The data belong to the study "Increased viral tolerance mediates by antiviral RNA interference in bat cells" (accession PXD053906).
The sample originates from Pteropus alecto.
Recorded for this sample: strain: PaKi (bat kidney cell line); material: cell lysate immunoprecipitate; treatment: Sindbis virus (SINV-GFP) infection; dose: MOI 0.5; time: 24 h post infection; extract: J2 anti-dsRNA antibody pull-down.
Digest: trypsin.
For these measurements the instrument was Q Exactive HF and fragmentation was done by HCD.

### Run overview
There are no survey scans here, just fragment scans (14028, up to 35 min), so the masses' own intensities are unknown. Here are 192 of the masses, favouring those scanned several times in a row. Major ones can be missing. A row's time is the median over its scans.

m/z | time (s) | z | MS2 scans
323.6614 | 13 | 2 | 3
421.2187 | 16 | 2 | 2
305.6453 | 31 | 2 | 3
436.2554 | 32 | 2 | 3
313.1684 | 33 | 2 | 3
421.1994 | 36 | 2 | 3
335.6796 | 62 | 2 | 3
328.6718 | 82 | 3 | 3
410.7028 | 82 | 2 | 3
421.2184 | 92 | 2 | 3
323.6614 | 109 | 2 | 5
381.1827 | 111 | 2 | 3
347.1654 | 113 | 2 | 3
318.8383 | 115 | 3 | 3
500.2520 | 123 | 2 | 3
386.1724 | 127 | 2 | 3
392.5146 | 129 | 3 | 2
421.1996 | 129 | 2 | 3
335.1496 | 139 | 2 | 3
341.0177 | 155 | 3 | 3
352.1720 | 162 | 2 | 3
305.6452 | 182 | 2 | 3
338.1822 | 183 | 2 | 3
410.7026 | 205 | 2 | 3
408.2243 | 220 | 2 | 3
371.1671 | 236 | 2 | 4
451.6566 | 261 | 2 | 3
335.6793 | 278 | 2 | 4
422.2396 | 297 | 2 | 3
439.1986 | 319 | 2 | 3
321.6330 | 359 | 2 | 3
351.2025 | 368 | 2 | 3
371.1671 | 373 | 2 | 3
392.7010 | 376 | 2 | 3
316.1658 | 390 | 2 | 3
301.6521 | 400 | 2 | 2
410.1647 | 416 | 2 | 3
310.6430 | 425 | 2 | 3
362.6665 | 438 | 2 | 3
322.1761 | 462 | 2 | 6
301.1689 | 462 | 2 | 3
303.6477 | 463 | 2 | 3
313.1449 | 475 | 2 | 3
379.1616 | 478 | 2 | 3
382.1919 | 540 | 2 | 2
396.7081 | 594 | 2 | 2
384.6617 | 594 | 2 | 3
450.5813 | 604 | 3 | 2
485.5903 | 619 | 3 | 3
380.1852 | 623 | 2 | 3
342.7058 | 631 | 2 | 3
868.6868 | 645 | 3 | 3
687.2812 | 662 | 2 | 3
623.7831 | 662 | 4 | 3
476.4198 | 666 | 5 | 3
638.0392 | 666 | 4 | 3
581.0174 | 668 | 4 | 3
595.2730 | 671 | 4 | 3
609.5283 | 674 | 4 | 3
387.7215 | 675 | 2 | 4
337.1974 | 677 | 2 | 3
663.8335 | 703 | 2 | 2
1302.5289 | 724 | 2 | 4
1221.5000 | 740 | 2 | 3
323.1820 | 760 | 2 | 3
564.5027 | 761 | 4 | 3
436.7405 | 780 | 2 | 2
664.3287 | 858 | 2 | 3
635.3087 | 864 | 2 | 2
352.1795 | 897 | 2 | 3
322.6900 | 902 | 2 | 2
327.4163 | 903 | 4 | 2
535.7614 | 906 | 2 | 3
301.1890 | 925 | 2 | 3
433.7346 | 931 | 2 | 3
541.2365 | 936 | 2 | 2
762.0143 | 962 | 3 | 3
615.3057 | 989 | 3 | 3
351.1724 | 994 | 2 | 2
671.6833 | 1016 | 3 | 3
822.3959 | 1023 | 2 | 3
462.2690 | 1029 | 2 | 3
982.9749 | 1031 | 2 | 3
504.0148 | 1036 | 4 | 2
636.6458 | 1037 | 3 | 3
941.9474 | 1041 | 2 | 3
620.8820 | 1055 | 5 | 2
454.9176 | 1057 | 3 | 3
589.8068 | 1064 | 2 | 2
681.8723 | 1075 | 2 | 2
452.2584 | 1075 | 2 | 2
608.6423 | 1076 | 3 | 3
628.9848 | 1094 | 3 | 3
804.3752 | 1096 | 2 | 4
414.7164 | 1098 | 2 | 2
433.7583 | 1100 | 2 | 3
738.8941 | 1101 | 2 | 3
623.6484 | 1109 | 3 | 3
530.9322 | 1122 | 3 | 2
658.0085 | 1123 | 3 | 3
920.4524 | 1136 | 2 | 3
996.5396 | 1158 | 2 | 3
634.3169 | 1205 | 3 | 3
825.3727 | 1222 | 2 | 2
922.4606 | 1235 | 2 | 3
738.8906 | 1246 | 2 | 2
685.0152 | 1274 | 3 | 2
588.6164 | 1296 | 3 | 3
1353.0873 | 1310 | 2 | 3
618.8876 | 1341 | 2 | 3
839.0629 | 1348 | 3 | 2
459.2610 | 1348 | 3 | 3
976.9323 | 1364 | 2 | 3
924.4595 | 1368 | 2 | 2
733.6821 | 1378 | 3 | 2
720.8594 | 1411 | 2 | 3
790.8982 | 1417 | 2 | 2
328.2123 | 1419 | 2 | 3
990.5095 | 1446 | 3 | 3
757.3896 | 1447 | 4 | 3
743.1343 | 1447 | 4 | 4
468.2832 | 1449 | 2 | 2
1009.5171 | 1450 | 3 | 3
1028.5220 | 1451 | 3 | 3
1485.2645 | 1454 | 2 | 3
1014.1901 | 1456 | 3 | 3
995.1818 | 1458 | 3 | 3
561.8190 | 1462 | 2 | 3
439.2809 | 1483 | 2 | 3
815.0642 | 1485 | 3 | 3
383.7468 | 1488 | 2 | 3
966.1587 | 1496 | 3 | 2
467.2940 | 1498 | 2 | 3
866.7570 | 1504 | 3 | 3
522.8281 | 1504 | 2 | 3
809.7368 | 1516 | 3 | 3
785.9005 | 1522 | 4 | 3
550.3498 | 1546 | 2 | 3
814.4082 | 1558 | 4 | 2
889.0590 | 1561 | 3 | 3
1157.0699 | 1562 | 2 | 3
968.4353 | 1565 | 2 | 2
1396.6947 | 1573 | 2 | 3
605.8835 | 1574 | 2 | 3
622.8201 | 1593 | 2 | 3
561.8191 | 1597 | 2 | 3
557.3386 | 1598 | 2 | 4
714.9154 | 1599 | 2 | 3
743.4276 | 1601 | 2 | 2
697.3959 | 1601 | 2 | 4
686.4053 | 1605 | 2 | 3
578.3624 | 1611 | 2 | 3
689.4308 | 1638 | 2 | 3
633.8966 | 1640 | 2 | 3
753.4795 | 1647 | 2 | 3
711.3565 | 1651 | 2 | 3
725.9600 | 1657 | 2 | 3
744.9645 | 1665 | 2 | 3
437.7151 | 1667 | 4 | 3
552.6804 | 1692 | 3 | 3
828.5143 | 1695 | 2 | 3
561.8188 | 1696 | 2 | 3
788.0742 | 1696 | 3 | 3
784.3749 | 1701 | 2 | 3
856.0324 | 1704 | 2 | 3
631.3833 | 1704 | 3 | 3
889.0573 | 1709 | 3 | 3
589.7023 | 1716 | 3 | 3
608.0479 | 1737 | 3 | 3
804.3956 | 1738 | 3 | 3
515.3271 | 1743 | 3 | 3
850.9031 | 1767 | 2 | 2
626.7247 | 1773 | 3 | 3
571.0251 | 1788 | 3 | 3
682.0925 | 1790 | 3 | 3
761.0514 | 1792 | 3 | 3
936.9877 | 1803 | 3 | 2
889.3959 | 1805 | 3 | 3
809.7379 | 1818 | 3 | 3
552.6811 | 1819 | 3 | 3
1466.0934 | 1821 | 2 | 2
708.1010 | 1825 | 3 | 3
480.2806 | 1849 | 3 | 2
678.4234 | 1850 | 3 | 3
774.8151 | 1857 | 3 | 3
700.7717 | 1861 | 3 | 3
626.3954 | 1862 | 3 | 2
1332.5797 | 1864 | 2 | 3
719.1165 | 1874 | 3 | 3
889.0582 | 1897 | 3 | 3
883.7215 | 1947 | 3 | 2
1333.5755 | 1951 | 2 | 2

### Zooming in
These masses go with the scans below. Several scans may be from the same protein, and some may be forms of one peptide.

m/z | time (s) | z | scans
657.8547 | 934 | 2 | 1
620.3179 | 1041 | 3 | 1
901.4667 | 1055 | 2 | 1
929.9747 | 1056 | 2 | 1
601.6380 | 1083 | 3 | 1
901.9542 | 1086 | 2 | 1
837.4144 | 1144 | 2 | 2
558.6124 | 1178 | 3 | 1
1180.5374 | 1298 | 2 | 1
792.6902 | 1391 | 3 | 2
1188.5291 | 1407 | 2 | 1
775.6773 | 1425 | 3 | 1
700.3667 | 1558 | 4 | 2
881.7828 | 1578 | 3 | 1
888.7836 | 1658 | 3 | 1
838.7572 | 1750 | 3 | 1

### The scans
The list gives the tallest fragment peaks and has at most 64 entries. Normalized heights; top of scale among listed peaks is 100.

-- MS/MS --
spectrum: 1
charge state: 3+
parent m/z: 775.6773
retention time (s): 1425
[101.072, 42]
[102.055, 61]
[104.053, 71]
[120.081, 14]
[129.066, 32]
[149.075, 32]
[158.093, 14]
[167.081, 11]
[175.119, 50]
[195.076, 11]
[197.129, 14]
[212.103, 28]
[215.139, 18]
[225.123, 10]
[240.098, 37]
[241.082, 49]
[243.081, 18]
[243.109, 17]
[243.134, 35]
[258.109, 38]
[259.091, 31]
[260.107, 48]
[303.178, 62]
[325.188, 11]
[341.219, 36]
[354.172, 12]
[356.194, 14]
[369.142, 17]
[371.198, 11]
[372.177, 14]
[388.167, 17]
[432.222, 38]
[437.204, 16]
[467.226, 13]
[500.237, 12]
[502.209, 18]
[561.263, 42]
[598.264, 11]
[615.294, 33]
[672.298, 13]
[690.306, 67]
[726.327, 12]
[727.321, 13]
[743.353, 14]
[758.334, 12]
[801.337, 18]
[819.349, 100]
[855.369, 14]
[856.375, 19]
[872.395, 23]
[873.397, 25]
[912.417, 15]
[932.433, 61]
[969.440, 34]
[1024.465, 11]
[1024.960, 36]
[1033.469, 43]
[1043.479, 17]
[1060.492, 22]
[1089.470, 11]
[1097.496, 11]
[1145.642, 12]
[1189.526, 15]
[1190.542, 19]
Assigned peaks: 175.12 [y1], 303.18 [y3], 432.22 [y4], 561.26 [y5], 690.31 [y6], 819.35 [y7], 932.43 [y8], 1060.49 [y9], 1189.53 [y10], 727.32 [y12^2], 912.42 [y15^2], 969.44 [y16^2], 1033.47 [y17^2], 1097.50 [y18^2], 260.11 [b2], 388.17 [b3], 502.21 [b4], 615.29 [b5], 743.35 [b6], 872.40 [b7], 158.09 [y1-NH3], 672.30 [y6-H2O], 801.34 [y7-H2O], 1024.47 [y17-H2O^2], 1024.96 [y17-NH3^2], 243.08 [b2-NH3], 598.26 [b5-NH3], 726.33 [b6-NH3], 855.37 [b7-NH3], 129.07 [int(GA)], 215.14 [int(EL-CO)], 225.12 [int(EL-H2O)], 240.10 [int(QE-H2O)], 241.08 [int(EE-H2O)], 243.11 [int(QN)], 243.13 [int(EL)], 258.11 [int(QE)], 259.09 [int(EE)], 356.19 [int(QNI)], 372.18 [int(LEE)], 500.24 [int(EQLE)], 101.07 [imm. Q], 102.06 [imm. E], 104.05 [imm. M], 873.40 [b7 13C]
Potential peptides:
1) MQQNIQELEEQLEEEEGAR + a sodium ion in place of a proton (+21.982 Da) (site open): high, 90%
From: Myosin-9 (PAL_GLEAN10015410, L5KG11)

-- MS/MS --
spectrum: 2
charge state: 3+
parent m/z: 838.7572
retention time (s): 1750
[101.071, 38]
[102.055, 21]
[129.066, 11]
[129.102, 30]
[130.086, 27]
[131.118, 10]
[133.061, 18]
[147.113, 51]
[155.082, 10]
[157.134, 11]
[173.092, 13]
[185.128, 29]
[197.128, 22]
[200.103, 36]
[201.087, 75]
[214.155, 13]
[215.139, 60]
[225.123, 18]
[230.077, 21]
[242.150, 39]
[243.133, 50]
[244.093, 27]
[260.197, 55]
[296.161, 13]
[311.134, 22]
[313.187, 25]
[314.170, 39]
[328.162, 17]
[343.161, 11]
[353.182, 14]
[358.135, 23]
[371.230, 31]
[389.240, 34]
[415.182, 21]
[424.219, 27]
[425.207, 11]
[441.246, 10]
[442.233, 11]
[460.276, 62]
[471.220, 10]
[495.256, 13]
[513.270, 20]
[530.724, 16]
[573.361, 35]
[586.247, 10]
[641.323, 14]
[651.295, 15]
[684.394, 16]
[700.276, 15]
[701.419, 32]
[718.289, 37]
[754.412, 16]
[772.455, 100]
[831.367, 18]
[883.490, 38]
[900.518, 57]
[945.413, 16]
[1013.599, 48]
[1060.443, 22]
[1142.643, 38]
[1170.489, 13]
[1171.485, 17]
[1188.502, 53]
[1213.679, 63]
Assigned peaks: 147.11 [y1], 260.20 [y2], 389.24 [y3], 460.28 [y4], 573.36 [y5], 701.42 [y6], 772.46 [y7], 900.52 [y8], 1013.60 [y9], 1142.64 [y10], 1213.68 [y11], 243.13 [b2], 415.18 [b4], 718.29 [b7], 831.37 [b8], 945.41 [b9], 1060.44 [b10], 1188.50 [b11], 129.10 [y1-H2O], 130.09 [y1-NH3], 371.23 [y3-H2O], 684.39 [y6-NH3], 883.49 [y8-NH3], 225.12 [b2-H2O], 700.28 [b7-H2O], 1170.49 [b11-H2O], 1171.49 [b11-NH3], 215.14 [a2], 157.13 [int(IA-CO)], 173.09 [int(AE-CO)], 185.13 [int(IA)], 200.10 [int(QA)], 201.09 [int(AE)], 214.16 [int(QI-CO)], 230.08 [int(ND)], 242.15 [int(QI)], 244.09 [int(DQ)], 296.16 [int(IAE-H2O)], 313.19 [int(QIA)], 314.17 [int(IAE)], 328.16 [int(QAQ)], 343.16 [int(DLN)], 358.14 [int(NDQ)], 441.25 [int(LQAQ)], 442.23 [int(QIAE)], 471.22 [int(LNDQ)], 101.07 [imm. Q], 102.06 [imm. E]
Potential peptides:
1) LEGDSTDLNDQIAELQAQIAELK: very high, 99%
From: Myosin-9 (PAL_GLEAN10015410, L5KG11)

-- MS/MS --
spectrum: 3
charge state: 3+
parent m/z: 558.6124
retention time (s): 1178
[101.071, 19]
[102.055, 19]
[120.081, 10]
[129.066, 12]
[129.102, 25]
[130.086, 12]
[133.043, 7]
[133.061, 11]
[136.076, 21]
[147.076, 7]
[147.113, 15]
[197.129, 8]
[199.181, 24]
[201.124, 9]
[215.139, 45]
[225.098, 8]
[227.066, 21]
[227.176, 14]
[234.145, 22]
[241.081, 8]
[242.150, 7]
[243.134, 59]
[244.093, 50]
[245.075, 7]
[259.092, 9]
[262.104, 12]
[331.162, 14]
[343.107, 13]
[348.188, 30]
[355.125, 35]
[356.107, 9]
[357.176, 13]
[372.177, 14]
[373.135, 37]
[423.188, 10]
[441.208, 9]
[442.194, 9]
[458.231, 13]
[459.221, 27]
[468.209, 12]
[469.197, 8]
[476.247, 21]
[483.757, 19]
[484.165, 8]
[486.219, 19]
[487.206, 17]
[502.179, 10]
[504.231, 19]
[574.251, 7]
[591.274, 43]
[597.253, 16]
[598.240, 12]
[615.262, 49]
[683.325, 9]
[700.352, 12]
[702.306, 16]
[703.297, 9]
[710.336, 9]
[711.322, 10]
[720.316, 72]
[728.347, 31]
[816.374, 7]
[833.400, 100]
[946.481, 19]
Assigned peaks: 147.11 [y1], 234.15 [y2], 348.19 [y3], 476.25 [y4], 591.27 [y5], 720.32 [y6], 833.40 [y7], 946.48 [y8], 243.13 [b2], 372.18 [b3], 487.21 [b4], 615.26 [b5], 728.35 [b6], 129.10 [y1-H2O], 130.09 [y1-NH3], 331.16 [y3-NH3], 458.23 [y4-H2O], 459.22 [y4-NH3], 574.25 [y5-NH3], 702.31 [y6-H2O], 816.37 [y7-NH3], 469.20 [b4-H2O], 597.25 [b5-H2O], 598.24 [b5-NH3], 710.34 [b6-H2O], 711.32 [b6-NH3], 215.14 [a2], 700.35 [a6], 199.18 [int(II-CO)], 227.07 [int(ED-H2O)], 227.18 [int(II)], 241.08 [int(EE-H2O)], 242.15 [int(QI)], 244.09 [int(DQ)], 245.08 [int(ED)], 259.09 [int(EE)], 355.13 [int(EDQ-H2O)], 357.18 [int(DQI)], 373.14 [int(EDQ)], 486.22 [int(EDQI)], 502.18 [int(EEDQ)], 101.07 [imm. Q], 102.06 [imm. E]
Potential peptides:
1) LEEDQIILEDQNSK: very high, 99%
From: Myosin-9 (PAL_GLEAN10015410, L5KG11)

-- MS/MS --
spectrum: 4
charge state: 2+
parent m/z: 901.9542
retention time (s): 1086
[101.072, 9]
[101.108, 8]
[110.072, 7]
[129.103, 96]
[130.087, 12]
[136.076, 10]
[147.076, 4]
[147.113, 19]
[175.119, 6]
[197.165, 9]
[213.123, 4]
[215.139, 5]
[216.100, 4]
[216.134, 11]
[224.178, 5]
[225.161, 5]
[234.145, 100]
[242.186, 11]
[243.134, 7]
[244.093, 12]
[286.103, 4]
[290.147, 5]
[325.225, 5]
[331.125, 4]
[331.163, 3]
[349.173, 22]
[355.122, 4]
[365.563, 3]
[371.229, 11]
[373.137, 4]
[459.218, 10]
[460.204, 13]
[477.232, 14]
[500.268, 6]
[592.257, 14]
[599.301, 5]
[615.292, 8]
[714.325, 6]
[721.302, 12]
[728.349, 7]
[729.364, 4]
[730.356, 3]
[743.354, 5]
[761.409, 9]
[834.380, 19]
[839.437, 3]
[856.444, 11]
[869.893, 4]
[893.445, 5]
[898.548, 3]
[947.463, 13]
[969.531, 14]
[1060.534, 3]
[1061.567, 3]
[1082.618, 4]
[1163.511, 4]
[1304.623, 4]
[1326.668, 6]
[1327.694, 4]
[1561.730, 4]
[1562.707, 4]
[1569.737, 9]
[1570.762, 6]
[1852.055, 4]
Assigned peaks: 147.11 [y1], 234.15 [y2], 349.17 [y3], 477.23 [y4], 592.26 [y5], 721.30 [y6], 834.38 [y7], 947.46 [y8], 1060.53 [y9], 1561.73 [y13], 242.19 [b2], 371.23 [b3], 500.27 [b4], 615.29 [b5], 743.35 [b6], 856.44 [b7], 969.53 [b8], 1082.62 [b9], 1326.67 [b11], 1569.74 [b13], 129.10 [y1-H2O], 130.09 [y1-NH3], 216.13 [y2-H2O], 331.16 [y3-H2O], 459.22 [y4-H2O], 460.20 [y4-NH3], 224.18 [b2-H2O], 225.16 [b2-NH3], 101.11 [a1], 893.45 [prec-NH3^2], 215.14 [int(LE-CO)], 216.10 [int(DQ-CO)], 243.13 [int(LE)], 244.09 [int(DQ)], 331.13 [int(QN[Deamidated]S)], 355.12 [int(EDQ-H2O)], 373.14 [int(EDQ)], 101.07 [imm. Q]
Potential peptides:
1) KLEEDQIILEDQN[Deamidated]SK: very high, 99%
From: Myosin-9 (PAL_GLEAN10015410, L5KG11)

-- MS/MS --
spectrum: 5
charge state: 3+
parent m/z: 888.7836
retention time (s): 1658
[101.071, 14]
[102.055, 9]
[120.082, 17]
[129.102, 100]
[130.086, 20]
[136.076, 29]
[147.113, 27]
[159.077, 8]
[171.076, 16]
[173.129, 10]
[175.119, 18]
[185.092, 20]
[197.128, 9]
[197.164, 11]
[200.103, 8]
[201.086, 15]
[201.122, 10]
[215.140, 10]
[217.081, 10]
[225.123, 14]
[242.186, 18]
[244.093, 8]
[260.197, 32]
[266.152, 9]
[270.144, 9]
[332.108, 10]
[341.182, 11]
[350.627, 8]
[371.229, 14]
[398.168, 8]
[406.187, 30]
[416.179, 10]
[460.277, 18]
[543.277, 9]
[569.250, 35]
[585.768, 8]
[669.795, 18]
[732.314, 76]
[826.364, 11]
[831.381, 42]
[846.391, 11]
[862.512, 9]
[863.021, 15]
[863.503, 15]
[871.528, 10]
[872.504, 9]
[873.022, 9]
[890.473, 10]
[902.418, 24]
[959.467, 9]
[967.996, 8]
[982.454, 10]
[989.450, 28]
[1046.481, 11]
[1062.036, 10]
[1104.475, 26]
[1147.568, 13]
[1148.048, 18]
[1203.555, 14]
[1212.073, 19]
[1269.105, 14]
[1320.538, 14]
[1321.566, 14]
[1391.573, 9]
Against scan 2, the neutral mass is about 150.08 Da heavier. Recurring here: that scan's y1, y2 and y4.
Assigned peaks: 147.11 [y1], 260.20 [y2], 460.28 [y4], 1147.57 [y21^2], 1212.07 [y22^2], 242.19 [b2], 371.23 [b3], 543.28 [b5], 846.39 [b8], 959.47 [b9], 669.80 [b12^2], 826.36 [b15^2], 982.45 [b18^2], 1046.48 [b19^2], 129.10 [y1-H2O], 130.09 [y1-NH3], 1203.56 [y22-NH3^2], 1321.57 [b12-NH3], 101.07 [imm. Q], 102.06 [imm. E]
Potential peptides:
1) KLEGDSTDLNDQIAELQAQIAELK, carrying a sodium ion in place of a proton (+21.982 Da) at an undetermined site: high, 90%
From: Myosin-9 (PAL_GLEAN10015410, L5KG11)

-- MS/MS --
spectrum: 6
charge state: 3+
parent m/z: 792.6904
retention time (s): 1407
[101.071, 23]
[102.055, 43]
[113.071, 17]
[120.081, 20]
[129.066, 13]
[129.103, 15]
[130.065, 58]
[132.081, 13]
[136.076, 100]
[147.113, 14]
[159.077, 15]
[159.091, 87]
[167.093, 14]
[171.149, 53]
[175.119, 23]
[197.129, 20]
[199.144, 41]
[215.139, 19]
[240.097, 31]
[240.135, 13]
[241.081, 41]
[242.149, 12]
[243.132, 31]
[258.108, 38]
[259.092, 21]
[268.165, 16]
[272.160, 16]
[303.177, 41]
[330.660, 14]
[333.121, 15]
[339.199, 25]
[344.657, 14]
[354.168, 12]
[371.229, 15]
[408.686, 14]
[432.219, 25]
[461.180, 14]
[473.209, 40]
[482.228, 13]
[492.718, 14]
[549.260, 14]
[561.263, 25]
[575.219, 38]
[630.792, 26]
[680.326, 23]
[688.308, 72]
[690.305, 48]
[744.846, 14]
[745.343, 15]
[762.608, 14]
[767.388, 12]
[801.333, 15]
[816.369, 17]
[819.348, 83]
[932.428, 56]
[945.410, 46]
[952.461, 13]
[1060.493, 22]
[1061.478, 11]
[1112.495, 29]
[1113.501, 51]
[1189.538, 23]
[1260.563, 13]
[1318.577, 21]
Relative to scan 1, this peptide measures about 51.04 Da heavier. The peaks in common include that scan's y3, y4, y5, y6, y7, y8, y9 and y10.
Assigned peaks: 175.12 [y1], 303.18 [y3], 432.22 [y4], 561.26 [y5], 690.31 [y6], 819.35 [y7], 932.43 [y8], 1060.49 [y9], 1189.54 [y10], 1318.58 [y11], 333.12 [b2], 461.18 [b3], 575.22 [b4], 688.31 [b5], 816.37 [b6], 945.41 [b7], 801.33 [y7-H2O], 240.10 [int(EGA-H2O)], 258.11 [int(EGA)], 101.07 [imm. Q], 102.06 [imm. E]
Potential peptides:
1) [Carbamidomethyl]-M[Oxidation]QQNIQELEEQLEEEEGAR: moderate, 70%
From: Myosin-9 (PAL_GLEAN10015410, L5KG11), if the peptide is right

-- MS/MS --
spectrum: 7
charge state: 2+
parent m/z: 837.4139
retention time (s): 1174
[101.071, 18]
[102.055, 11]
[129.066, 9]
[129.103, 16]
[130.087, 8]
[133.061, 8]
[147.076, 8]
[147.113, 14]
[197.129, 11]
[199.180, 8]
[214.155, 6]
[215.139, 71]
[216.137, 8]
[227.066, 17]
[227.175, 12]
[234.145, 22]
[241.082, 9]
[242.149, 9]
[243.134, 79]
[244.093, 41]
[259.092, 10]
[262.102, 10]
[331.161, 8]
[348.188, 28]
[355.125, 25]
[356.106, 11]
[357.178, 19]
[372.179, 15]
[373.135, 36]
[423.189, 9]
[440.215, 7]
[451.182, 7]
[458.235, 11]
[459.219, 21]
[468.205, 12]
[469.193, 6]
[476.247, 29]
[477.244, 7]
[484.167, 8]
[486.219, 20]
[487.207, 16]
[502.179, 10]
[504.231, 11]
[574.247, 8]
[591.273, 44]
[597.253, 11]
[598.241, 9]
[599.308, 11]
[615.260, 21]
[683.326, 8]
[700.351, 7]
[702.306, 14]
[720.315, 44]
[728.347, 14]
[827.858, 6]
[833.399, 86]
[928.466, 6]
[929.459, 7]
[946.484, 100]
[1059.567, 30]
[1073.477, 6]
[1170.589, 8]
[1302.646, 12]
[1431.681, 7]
Same neutral mass as scan 3, at another charge and at about the same time. Shared peaks include scan 3's y1, y2, y3, y4, y5, y6, y7 and y8.
Assigned peaks: 147.11 [y1], 234.15 [y2], 348.19 [y3], 476.25 [y4], 591.27 [y5], 720.32 [y6], 833.40 [y7], 946.48 [y8], 1059.57 [y9], 1302.65 [y11], 243.13 [b2], 372.18 [b3], 487.21 [b4], 615.26 [b5], 728.35 [b6], 129.10 [y1-H2O], 130.09 [y1-NH3], 216.14 [y2-H2O], 331.16 [y3-NH3], 458.24 [y4-H2O], 459.22 [y4-NH3], 574.25 [y5-NH3], 702.31 [y6-H2O], 928.47 [y8-H2O], 929.46 [y8-NH3], 1170.59 [y10-NH3], 469.19 [b4-H2O], 597.25 [b5-H2O], 598.24 [b5-NH3], 215.14 [a2], 700.35 [a6], 199.18 [int(II-CO)], 214.16 [int(QI-CO)], 227.18 [int(II)], 241.08 [int(EE-H2O)], 242.15 [int(QI)], 244.09 [int(DQ)], 259.09 [int(EE)], 355.13 [int(EDQ-H2O)], 357.18 [int(DQI)], 373.14 [int(EDQ)], 486.22 [int(EDQI)], 502.18 [int(EEDQ)], 101.07 [imm. Q], 102.06 [imm. E]
Potential peptides:
1) LEEDQIILEDQNSK: very high, 99%
From: Myosin-9 (PAL_GLEAN10015410, L5KG11)

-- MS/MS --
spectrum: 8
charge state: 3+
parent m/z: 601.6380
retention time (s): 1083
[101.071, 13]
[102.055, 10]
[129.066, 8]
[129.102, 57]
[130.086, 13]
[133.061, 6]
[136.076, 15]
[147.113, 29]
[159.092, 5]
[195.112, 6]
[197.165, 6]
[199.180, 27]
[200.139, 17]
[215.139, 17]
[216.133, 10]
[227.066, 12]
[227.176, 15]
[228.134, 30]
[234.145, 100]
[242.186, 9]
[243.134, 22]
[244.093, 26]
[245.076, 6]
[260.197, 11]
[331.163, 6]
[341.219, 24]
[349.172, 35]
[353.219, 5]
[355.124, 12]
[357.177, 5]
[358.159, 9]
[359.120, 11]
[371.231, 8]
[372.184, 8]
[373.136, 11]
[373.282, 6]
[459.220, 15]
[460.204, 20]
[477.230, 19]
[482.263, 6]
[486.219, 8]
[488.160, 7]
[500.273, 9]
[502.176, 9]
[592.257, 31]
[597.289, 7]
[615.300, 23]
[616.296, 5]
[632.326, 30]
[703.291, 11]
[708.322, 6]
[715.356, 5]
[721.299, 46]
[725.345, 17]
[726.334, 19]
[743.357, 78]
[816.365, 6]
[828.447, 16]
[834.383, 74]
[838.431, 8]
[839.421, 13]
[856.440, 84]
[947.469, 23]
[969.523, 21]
The same neutral mass as scan 4, in a different charge state and at about the same time. The peaks in common include scan 4's y1, y2, y3, y4, y5, y6, y7 and y8.
Assigned peaks: 147.11 [y1], 234.15 [y2], 349.17 [y3], 477.23 [y4], 592.26 [y5], 721.30 [y6], 834.38 [y7], 947.47 [y8], 242.19 [b2], 371.23 [b3], 500.27 [b4], 615.30 [b5], 743.36 [b6], 372.18 [b6^2], 856.44 [b7], 969.52 [b8], 129.10 [y1-H2O], 130.09 [y1-NH3], 216.13 [y2-H2O], 331.16 [y3-H2O], 459.22 [y4-H2O], 460.20 [y4-NH3], 703.29 [y6-H2O], 816.37 [y7-H2O], 353.22 [b3-H2O], 482.26 [b4-H2O], 597.29 [b5-H2O], 725.35 [b6-H2O], 726.33 [b6-NH3], 838.43 [b7-H2O], 839.42 [b7-NH3], 828.45 [a7], 199.18 [int(II-CO)], 215.14 [int(LE-CO)], 227.07 [int(ED-H2O)], 227.18 [int(II)], 243.13 [int(LE)], 244.09 [int(DQ)], 245.08 [int(ED)], 355.12 [int(EDQ-H2O)], 357.18 [int(DQI)], 358.16 [int(LED)], 359.12 [int(DQN[Deamidated])], 373.14 [int(EDQ)], 486.22 [int(EDQI)], 488.16 [int(EDQN[Deamidated])], 502.18 [int(EEDQ)], 101.07 [imm. Q], 102.06 [imm. E]
Potential peptides:
1) KLEEDQIILEDQN[Deamidated]SK: very high, 99%
From: Myosin-9 (PAL_GLEAN10015410, L5KG11)

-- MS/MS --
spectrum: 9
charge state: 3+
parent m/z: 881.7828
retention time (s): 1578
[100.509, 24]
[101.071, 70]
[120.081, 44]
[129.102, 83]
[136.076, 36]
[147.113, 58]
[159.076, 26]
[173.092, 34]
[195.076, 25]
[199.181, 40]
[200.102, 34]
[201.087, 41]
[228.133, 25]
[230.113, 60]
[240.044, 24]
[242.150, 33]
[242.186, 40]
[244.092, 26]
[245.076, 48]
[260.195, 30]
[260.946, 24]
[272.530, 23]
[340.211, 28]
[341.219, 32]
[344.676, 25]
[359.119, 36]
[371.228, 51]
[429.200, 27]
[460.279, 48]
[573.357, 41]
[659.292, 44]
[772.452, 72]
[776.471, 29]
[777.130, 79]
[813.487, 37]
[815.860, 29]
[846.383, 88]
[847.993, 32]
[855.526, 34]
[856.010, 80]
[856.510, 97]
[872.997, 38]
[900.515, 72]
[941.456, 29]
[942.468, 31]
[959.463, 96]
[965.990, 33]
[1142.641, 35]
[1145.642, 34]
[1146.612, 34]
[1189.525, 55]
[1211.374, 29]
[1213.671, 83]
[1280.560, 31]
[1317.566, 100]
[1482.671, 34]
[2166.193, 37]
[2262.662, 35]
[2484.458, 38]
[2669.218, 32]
Against scan 5, the neutral mass is about 21.00 Da lighter. The peaks in common include scan 5's b2, b3, b8, b9, y1, y2 and y4. Shifted by that mass, divided by the ion's charge: that scan's b12^2 to 659.29, b15^2 to 815.86.
Assigned peaks: 147.11 [y1], 260.20 [y2], 460.28 [y4], 573.36 [y5], 772.45 [y7], 900.52 [y8], 1142.64 [y10], 1213.67 [y11], 242.19 [b2], 371.23 [b3], 846.38 [b8], 959.46 [b9], 1189.53 [b11], 1317.57 [b12], 659.29 [b12^2], 815.86 [b15^2], 129.10 [y1-H2O], 941.46 [b9-H2O], 359.12 [int(N[Deamidated]DQ)], 101.07 [imm. Q], 942.47 [b9-H2O 13C]
Potential peptides:
1) KLEGDSTDLN[Deamidated]DQIAELQAQIAELK: high, 90%
From: Myosin-9 (PAL_GLEAN10015410, L5KG11)

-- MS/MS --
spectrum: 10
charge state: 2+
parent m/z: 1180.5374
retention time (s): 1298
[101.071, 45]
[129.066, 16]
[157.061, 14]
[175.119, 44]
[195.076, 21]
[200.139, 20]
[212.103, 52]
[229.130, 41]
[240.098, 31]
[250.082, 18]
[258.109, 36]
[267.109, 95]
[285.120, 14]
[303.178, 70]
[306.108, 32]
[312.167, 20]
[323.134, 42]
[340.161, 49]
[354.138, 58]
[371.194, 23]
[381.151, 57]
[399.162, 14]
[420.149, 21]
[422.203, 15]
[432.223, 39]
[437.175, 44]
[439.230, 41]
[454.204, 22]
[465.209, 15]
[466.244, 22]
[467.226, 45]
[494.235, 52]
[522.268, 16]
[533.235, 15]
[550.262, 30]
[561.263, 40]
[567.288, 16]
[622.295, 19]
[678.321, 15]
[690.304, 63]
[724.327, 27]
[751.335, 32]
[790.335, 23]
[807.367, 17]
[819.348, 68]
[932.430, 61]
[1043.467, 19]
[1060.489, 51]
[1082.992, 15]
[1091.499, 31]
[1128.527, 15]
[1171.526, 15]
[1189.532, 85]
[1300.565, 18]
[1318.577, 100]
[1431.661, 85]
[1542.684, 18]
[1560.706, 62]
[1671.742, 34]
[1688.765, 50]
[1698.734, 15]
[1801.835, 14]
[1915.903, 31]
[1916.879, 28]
Assigned peaks: 175.12 [y1], 303.18 [y3], 432.22 [y4], 561.26 [y5], 690.30 [y6], 819.35 [y7], 932.43 [y8], 1060.49 [y9], 1189.53 [y10], 1318.58 [y11], 1431.66 [y12], 1560.71 [y13], 1688.77 [y14], 1801.84 [y15], 1915.90 [y16], 229.13 [y2-NH3], 1043.47 [y9-NH3], 1542.68 [y13-H2O], 1671.74 [y14-NH3], 129.07 [int(GA)], 240.10 [int(QE-H2O)], 258.11 [int(QE)], 371.19 [int(IQE)], 101.07 [imm. Q]
Potential peptides:
1) M[Carbamidomethyl]QQNIQELEEQLEEEEGAR: low, 40%
2) [Carbamidomethyl]-MQQNIQELEEQLEEEEGAR: very low, 10%
From: Myosin-9 (PAL_GLEAN10015410, L5KG11), if the peptide is right

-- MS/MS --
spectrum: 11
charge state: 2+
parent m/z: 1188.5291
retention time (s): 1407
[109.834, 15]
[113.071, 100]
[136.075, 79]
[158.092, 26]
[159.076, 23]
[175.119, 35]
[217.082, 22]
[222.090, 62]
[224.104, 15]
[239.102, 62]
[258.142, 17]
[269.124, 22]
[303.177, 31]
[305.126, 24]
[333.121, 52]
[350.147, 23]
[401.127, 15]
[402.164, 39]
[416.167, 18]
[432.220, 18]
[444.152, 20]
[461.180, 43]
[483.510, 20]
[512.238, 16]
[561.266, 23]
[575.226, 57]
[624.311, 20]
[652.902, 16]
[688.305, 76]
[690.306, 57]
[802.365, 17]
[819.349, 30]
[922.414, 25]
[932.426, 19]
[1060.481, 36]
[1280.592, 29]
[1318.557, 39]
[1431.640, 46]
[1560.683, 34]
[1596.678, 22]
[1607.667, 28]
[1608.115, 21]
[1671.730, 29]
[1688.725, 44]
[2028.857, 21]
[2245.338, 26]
Relative to scan 1, this peptide measures about 51.03 Da heavier. Shared peaks include scan 1's y1, y3, y4, y5, y6, y7, y8 and y9.
Assigned peaks: 175.12 [y1], 303.18 [y3], 432.22 [y4], 561.27 [y5], 690.31 [y6], 819.35 [y7], 932.43 [y8], 1060.48 [y9], 1318.56 [y11], 1431.64 [y12], 1560.68 [y13], 333.12 [b2], 461.18 [b3], 575.23 [b4], 688.31 [b5], 158.09 [y1-NH3], 1671.73 [y14-NH3], 269.12 [b2-CH4SO], 444.15 [b3-NH3], 624.31 [b5-CH4SO], 305.13 [a2]
Potential peptides:
1) [Carbamidomethyl]-M[Oxidation]QQNIQELEEQLEEEEGAR: moderate, 75%
From: Myosin-9 (PAL_GLEAN10015410, L5KG11), if the peptide is right

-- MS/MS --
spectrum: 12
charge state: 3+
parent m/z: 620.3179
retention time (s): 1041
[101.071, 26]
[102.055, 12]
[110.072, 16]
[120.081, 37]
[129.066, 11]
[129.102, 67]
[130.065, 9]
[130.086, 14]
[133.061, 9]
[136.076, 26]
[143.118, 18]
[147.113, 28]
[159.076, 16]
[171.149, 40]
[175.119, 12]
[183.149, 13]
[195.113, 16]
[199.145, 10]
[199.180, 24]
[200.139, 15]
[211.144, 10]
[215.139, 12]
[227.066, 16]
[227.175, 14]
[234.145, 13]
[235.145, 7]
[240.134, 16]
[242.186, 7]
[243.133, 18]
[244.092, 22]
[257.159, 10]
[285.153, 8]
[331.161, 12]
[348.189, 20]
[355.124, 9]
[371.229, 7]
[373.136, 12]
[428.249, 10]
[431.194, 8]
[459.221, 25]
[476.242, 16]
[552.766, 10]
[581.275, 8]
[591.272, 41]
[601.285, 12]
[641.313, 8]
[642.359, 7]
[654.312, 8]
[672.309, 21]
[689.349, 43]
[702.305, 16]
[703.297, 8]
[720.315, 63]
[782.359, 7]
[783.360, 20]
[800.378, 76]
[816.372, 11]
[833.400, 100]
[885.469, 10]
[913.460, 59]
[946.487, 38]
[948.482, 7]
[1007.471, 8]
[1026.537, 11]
Assigned peaks: 147.11 [y1], 234.15 [y2], 348.19 [y3], 476.24 [y4], 591.27 [y5], 720.32 [y6], 833.40 [y7], 946.49 [y8], 242.19 [b2], 428.25 [b3], 800.38 [b6], 913.46 [b7], 1026.54 [b8], 129.10 [y1-H2O], 130.09 [y1-NH3], 331.16 [y3-NH3], 459.22 [y4-NH3], 702.31 [y6-H2O], 816.37 [y7-NH3], 654.31 [b5-H2O], 782.36 [b6-H2O], 885.47 [a7], 199.18 [int(II-CO)], 215.14 [int(LE-CO)], 227.18 [int(II)], 243.13 [int(LE)], 244.09 [int(DQ)], 355.12 [int(EDQ-H2O)], 373.14 [int(EDQ)], 101.07 [imm. Q], 102.06 [imm. E]
Potential peptides:
1) KLE[Carbamidomethyl]EDQIILEDQNSK: very low, 30%
2) KLEE[Carbamidomethyl]DQIILEDQNSK: very low, 25%
3) KLEED[Carbamidomethyl]QIILEDQNSK: very low, 10%
From: Myosin-9 (PAL_GLEAN10015410, L5KG11), if the peptide is right

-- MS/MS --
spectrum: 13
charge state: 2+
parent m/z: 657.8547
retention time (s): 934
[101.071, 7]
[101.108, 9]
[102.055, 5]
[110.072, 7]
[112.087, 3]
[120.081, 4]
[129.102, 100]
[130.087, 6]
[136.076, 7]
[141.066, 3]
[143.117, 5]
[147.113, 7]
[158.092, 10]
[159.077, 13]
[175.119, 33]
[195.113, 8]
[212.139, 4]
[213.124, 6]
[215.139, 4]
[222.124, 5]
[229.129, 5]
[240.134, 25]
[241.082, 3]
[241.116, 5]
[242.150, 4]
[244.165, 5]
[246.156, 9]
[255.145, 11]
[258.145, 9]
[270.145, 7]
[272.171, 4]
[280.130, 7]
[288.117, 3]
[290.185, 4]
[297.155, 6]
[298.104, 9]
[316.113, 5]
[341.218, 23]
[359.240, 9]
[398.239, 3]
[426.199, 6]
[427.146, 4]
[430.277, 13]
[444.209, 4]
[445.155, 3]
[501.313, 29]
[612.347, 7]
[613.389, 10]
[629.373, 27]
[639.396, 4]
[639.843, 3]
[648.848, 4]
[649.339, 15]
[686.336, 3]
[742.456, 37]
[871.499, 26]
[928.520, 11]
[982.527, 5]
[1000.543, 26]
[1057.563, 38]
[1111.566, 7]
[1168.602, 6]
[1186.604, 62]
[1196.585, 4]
Assigned peaks: 175.12 [y1], 246.16 [y2], 359.24 [y3], 430.28 [y4], 501.31 [y5], 629.37 [y6], 742.46 [y7], 871.50 [y8], 1057.56 [y9], 1186.60 [y10], 258.15 [b2], 444.21 [b3], 686.34 [b5], 158.09 [y1-NH3], 229.13 [y2-NH3], 612.35 [y6-NH3], 1168.60 [y10-H2O], 240.13 [b2-H2O], 241.12 [b2-NH3], 426.20 [b3-H2O], 101.11 [a1], 648.85 [prec-H2O^2], 649.34 [prec-NH3^2], 242.15 [int(LQ)], 288.12 [int(EE[Carbamidomethyl]-CO)], 298.10 [int(EE[Carbamidomethyl]-H2O)], 316.11 [int(EE[Carbamidomethyl])], 427.15 [int(EE[Carbamidomethyl]E-H2O)], 445.16 [int(EE[Carbamidomethyl]E)], 101.07 [imm. Q], 102.06 [imm. E], 112.09 [imm. R-NH3]
Potential peptides:
1) KEE[Carbamidomethyl]ELQAALAR: moderate, 70%
From: Myosin-9 (PAL_GLEAN10015410, L5KG11), if the peptide is right

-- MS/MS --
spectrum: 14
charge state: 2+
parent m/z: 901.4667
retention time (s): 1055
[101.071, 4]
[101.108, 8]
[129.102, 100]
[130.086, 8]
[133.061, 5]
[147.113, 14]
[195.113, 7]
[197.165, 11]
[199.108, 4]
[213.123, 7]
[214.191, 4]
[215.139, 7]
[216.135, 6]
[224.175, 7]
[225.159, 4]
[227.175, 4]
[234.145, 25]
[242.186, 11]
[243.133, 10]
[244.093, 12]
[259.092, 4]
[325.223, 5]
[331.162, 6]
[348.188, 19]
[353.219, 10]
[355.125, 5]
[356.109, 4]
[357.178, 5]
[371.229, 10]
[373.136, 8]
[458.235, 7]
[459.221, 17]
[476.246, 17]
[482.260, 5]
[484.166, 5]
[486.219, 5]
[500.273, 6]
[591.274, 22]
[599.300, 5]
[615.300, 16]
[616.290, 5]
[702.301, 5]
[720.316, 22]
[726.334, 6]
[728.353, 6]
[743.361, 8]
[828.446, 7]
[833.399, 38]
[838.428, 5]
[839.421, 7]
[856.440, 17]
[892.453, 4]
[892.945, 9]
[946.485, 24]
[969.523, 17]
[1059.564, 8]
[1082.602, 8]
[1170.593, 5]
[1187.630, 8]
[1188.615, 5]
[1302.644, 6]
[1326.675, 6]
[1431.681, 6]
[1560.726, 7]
Relative to scan 8, this peptide measures about 0.97 Da lighter. The peaks in common include scan 8's b3, b4, b5, b6, b7, b8, y1 and y2. Moved by the same mass: scan 8's y4 to 476.25, y5 to 591.27, y6 to 720.32, y7 to 833.40, y8 to 946.49.
Assigned peaks: 147.11 [y1], 234.15 [y2], 348.19 [y3], 476.25 [y4], 591.27 [y5], 720.32 [y6], 833.40 [y7], 946.49 [y8], 1059.56 [y9], 1187.63 [y10], 1302.64 [y11], 1431.68 [y12], 1560.73 [y13], 242.19 [b2], 371.23 [b3], 500.27 [b4], 615.30 [b5], 743.36 [b6], 856.44 [b7], 969.52 [b8], 1082.60 [b9], 1326.68 [b11], 129.10 [y1-H2O], 130.09 [y1-NH3], 216.14 [y2-H2O], 331.16 [y3-NH3], 458.24 [y4-H2O], 459.22 [y4-NH3], 702.30 [y6-H2O], 1170.59 [y10-NH3], 224.18 [b2-H2O], 225.16 [b2-NH3], 353.22 [b3-H2O], 482.26 [b4-H2O], 726.33 [b6-NH3], 838.43 [b7-H2O], 839.42 [b7-NH3], 101.11 [a1], 214.19 [a2], 828.45 [a7], 892.45 [prec-H2O^2], 892.95 [prec-NH3^2], 215.14 [int(LE-CO)], 227.18 [int(II)], 243.13 [int(LE)], 244.09 [int(DQ)], 259.09 [int(EE)], 355.13 [int(EDQ-H2O)], 357.18 [int(DQI)], 373.14 [int(EDQ)], 486.22 [int(EDQI)], 101.07 [imm. Q]
Potential peptides:
1) KLEEDQIILEDQNSK: very high, 99%
From: Myosin-9 (PAL_GLEAN10015410, L5KG11)

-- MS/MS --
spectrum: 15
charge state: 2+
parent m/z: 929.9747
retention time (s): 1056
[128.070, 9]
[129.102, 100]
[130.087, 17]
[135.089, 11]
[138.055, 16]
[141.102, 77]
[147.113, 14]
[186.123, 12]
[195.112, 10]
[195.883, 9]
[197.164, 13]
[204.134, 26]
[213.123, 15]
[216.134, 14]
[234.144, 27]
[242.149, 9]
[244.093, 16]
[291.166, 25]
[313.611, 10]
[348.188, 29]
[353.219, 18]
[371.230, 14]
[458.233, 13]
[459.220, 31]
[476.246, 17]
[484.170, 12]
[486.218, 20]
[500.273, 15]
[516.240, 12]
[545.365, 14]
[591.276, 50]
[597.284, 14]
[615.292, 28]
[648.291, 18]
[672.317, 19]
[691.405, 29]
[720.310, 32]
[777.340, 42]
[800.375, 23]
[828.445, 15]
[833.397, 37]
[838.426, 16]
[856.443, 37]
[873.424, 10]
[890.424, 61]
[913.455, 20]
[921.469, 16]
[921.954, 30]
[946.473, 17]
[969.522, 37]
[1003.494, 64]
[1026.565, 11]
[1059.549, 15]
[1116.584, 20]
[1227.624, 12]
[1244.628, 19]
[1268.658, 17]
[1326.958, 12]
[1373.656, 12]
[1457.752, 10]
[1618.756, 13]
Against scan 14, the neutral mass is about 57.02 Da heavier. The peaks in common include scan 14's b5, b7, b8, y1, y2, y3, y4 and y5. Shifted by that mass: scan 14's y6 to 777.34, y7 to 890.42, y8 to 1003.49, y9 to 1116.58, y10 to 1244.63.
Assigned peaks: 147.11 [y1], 234.14 [y2], 348.19 [y3], 476.25 [y4], 591.28 [y5], 777.34 [y6], 890.42 [y7], 1003.49 [y8], 1116.58 [y9], 1244.63 [y10], 371.23 [b3], 500.27 [b4], 615.29 [b5], 856.44 [b7], 969.52 [b8], 1268.66 [b10], 129.10 [y1-H2O], 130.09 [y1-NH3], 216.13 [y2-H2O], 458.23 [y4-H2O], 459.22 [y4-NH3], 1227.62 [y10-NH3], 800.38 [y13-H2O^2], 353.22 [b3-H2O], 597.28 [b5-H2O], 838.43 [b7-H2O], 828.45 [a7], 921.47 [prec-NH3^2], 242.15 [int(QI)], 244.09 [int(DQ)], 486.22 [int(EDQI)]
Potential peptides:
1) KLEEDQIILE[Carbamidomethyl]DQNSK: moderate, 65%
2) KLEEDQIILED[Carbamidomethyl]QNSK: very low, 10%
From: Myosin-9 (PAL_GLEAN10015410, L5KG11), if the peptide is right

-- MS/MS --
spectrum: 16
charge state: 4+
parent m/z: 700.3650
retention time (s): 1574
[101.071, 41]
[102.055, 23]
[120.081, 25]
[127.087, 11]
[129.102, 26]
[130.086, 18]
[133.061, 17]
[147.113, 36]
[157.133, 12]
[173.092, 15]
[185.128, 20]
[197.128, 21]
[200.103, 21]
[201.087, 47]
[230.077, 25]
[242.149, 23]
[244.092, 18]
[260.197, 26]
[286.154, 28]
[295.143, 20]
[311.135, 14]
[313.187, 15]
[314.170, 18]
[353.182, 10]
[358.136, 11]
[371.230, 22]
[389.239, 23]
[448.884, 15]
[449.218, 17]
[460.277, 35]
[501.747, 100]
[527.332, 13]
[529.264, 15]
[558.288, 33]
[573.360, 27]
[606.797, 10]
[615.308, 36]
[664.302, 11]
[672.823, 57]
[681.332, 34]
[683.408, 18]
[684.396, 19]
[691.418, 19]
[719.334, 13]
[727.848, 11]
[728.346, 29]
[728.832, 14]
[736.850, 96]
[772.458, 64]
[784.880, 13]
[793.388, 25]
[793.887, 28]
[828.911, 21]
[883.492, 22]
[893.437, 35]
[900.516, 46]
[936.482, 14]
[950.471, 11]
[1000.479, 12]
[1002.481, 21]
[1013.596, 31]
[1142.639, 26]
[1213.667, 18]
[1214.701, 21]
Relative to scan 2, this peptide measures about 284.18 Da heavier. Shared peaks include scan 2's y3, y4, y5, y7, y8, y9, y10 and y11. Moved by the same mass: that scan's b7 to 1002.48 (b9 here).
Assigned peaks: 147.11 [y1], 260.20 [y2], 389.24 [y3], 460.28 [y4], 573.36 [y5], 772.46 [y7], 900.52 [y8], 1013.60 [y9], 1142.64 [y10], 1213.67 [y11], 527.33 [b4], 1002.48 [b9], 501.75 [b9^2], 558.29 [b10^2], 615.31 [b11^2], 672.82 [b12^2], 448.88 [b12^3], 736.85 [b13^2], 793.39 [b14^2], 529.26 [b14^3], 828.91 [b15^2], 893.44 [b16^2], 129.10 [y1-H2O], 130.09 [y1-NH3], 371.23 [y3-H2O], 683.41 [y6-H2O], 684.40 [y6-NH3], 883.49 [y8-NH3], 606.80 [b11-NH3^2], 664.30 [b12-NH3^2], 727.85 [b13-H2O^2], 728.35 [b13-NH3^2], 784.88 [b14-NH3^2], 157.13 [int(IA-CO)], 173.09 [int(AE-CO)], 185.13 [int(IA)], 200.10 [int(QA)], 201.09 [int(AE)], 230.08 [int(ND)], 242.15 [int(QI)], 244.09 [int(DQ)], 313.19 [int(QIA)], 314.17 [int(IAE)], 358.14 [int(NDQ)], 101.07 [imm. Q], 102.06 [imm. E], 449.22 [b12^3 13C], 793.89 [b14^2 13C]
Potential peptides:
1) RKLEGDSTDLNDQIAELQAQIAELK: high, 90%
From: Myosin-9 (PAL_GLEAN10015410, L5KG11)

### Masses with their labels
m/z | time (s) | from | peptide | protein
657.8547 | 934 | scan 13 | KEE[Carbamidomethyl]ELQAALAR (uncertain) | Myosin-9 (L5KG11), if the peptide is right
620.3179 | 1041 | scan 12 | KLE[Carbamidomethyl]EDQIILEDQNSK (only a guess) | Myosin-9 (L5KG11), if the peptide is right
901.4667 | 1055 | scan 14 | KLEEDQIILEDQNSK | Myosin-9 (L5KG11)
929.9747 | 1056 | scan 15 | KLEEDQIILE[Carbamidomethyl]DQNSK (uncertain) | Myosin-9 (L5KG11), if the peptide is right
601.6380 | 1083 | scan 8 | KLEEDQIILEDQN[Deamidated]SK | Myosin-9 (L5KG11)
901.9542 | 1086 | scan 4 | KLEEDQIILEDQN[Deamidated]SK | Myosin-9 (L5KG11)
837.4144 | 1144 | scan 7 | LEEDQIILEDQNSK | Myosin-9 (L5KG11)
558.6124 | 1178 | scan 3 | LEEDQIILEDQNSK | Myosin-9 (L5KG11)
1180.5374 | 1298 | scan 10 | M[Carbamidomethyl]QQNIQELEEQLEEEEGAR (only a guess) | Myosin-9 (L5KG11), if the peptide is right
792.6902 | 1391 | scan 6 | [Carbamidomethyl]-M[Oxidation]QQNIQELEEQLEEEEGAR (uncertain) | Myosin-9 (L5KG11), if the peptide is right
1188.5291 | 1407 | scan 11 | [Carbamidomethyl]-M[Oxidation]QQNIQELEEQLEEEEGAR (uncertain) | Myosin-9 (L5KG11), if the peptide is right
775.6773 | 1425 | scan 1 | MQQNIQELEEQLEEEEGAR + a sodium ion in place of a proton (+21.982 Da) (site open) | Myosin-9 (L5KG11)
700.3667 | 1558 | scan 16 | RKLEGDSTDLNDQIAELQAQIAELK | Myosin-9 (L5KG11)
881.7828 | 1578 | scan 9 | KLEGDSTDLN[Deamidated]DQIAELQAQIAELK | Myosin-9 (L5KG11)
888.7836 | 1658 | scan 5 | KLEGDSTDLNDQIAELQAQIAELK with a sodium ion in place of a proton (+21.982 Da) (unlocalised) | Myosin-9 (L5KG11)
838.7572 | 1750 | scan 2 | LEGDSTDLNDQIAELQAQIAELK | Myosin-9 (L5KG11)

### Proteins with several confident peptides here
- Scans 1, 2, 3, 4, 5, 7, 8, 9, 14 and 16: 6 peptides of Myosin-9 (PAL_GLEAN10015410, L5KG11). These scans cover residues 962-980, 996-1010 and 1072-1096 of its 1981 residues. Scans 6, 10, 11, 12, 13 and 15 may belong here too.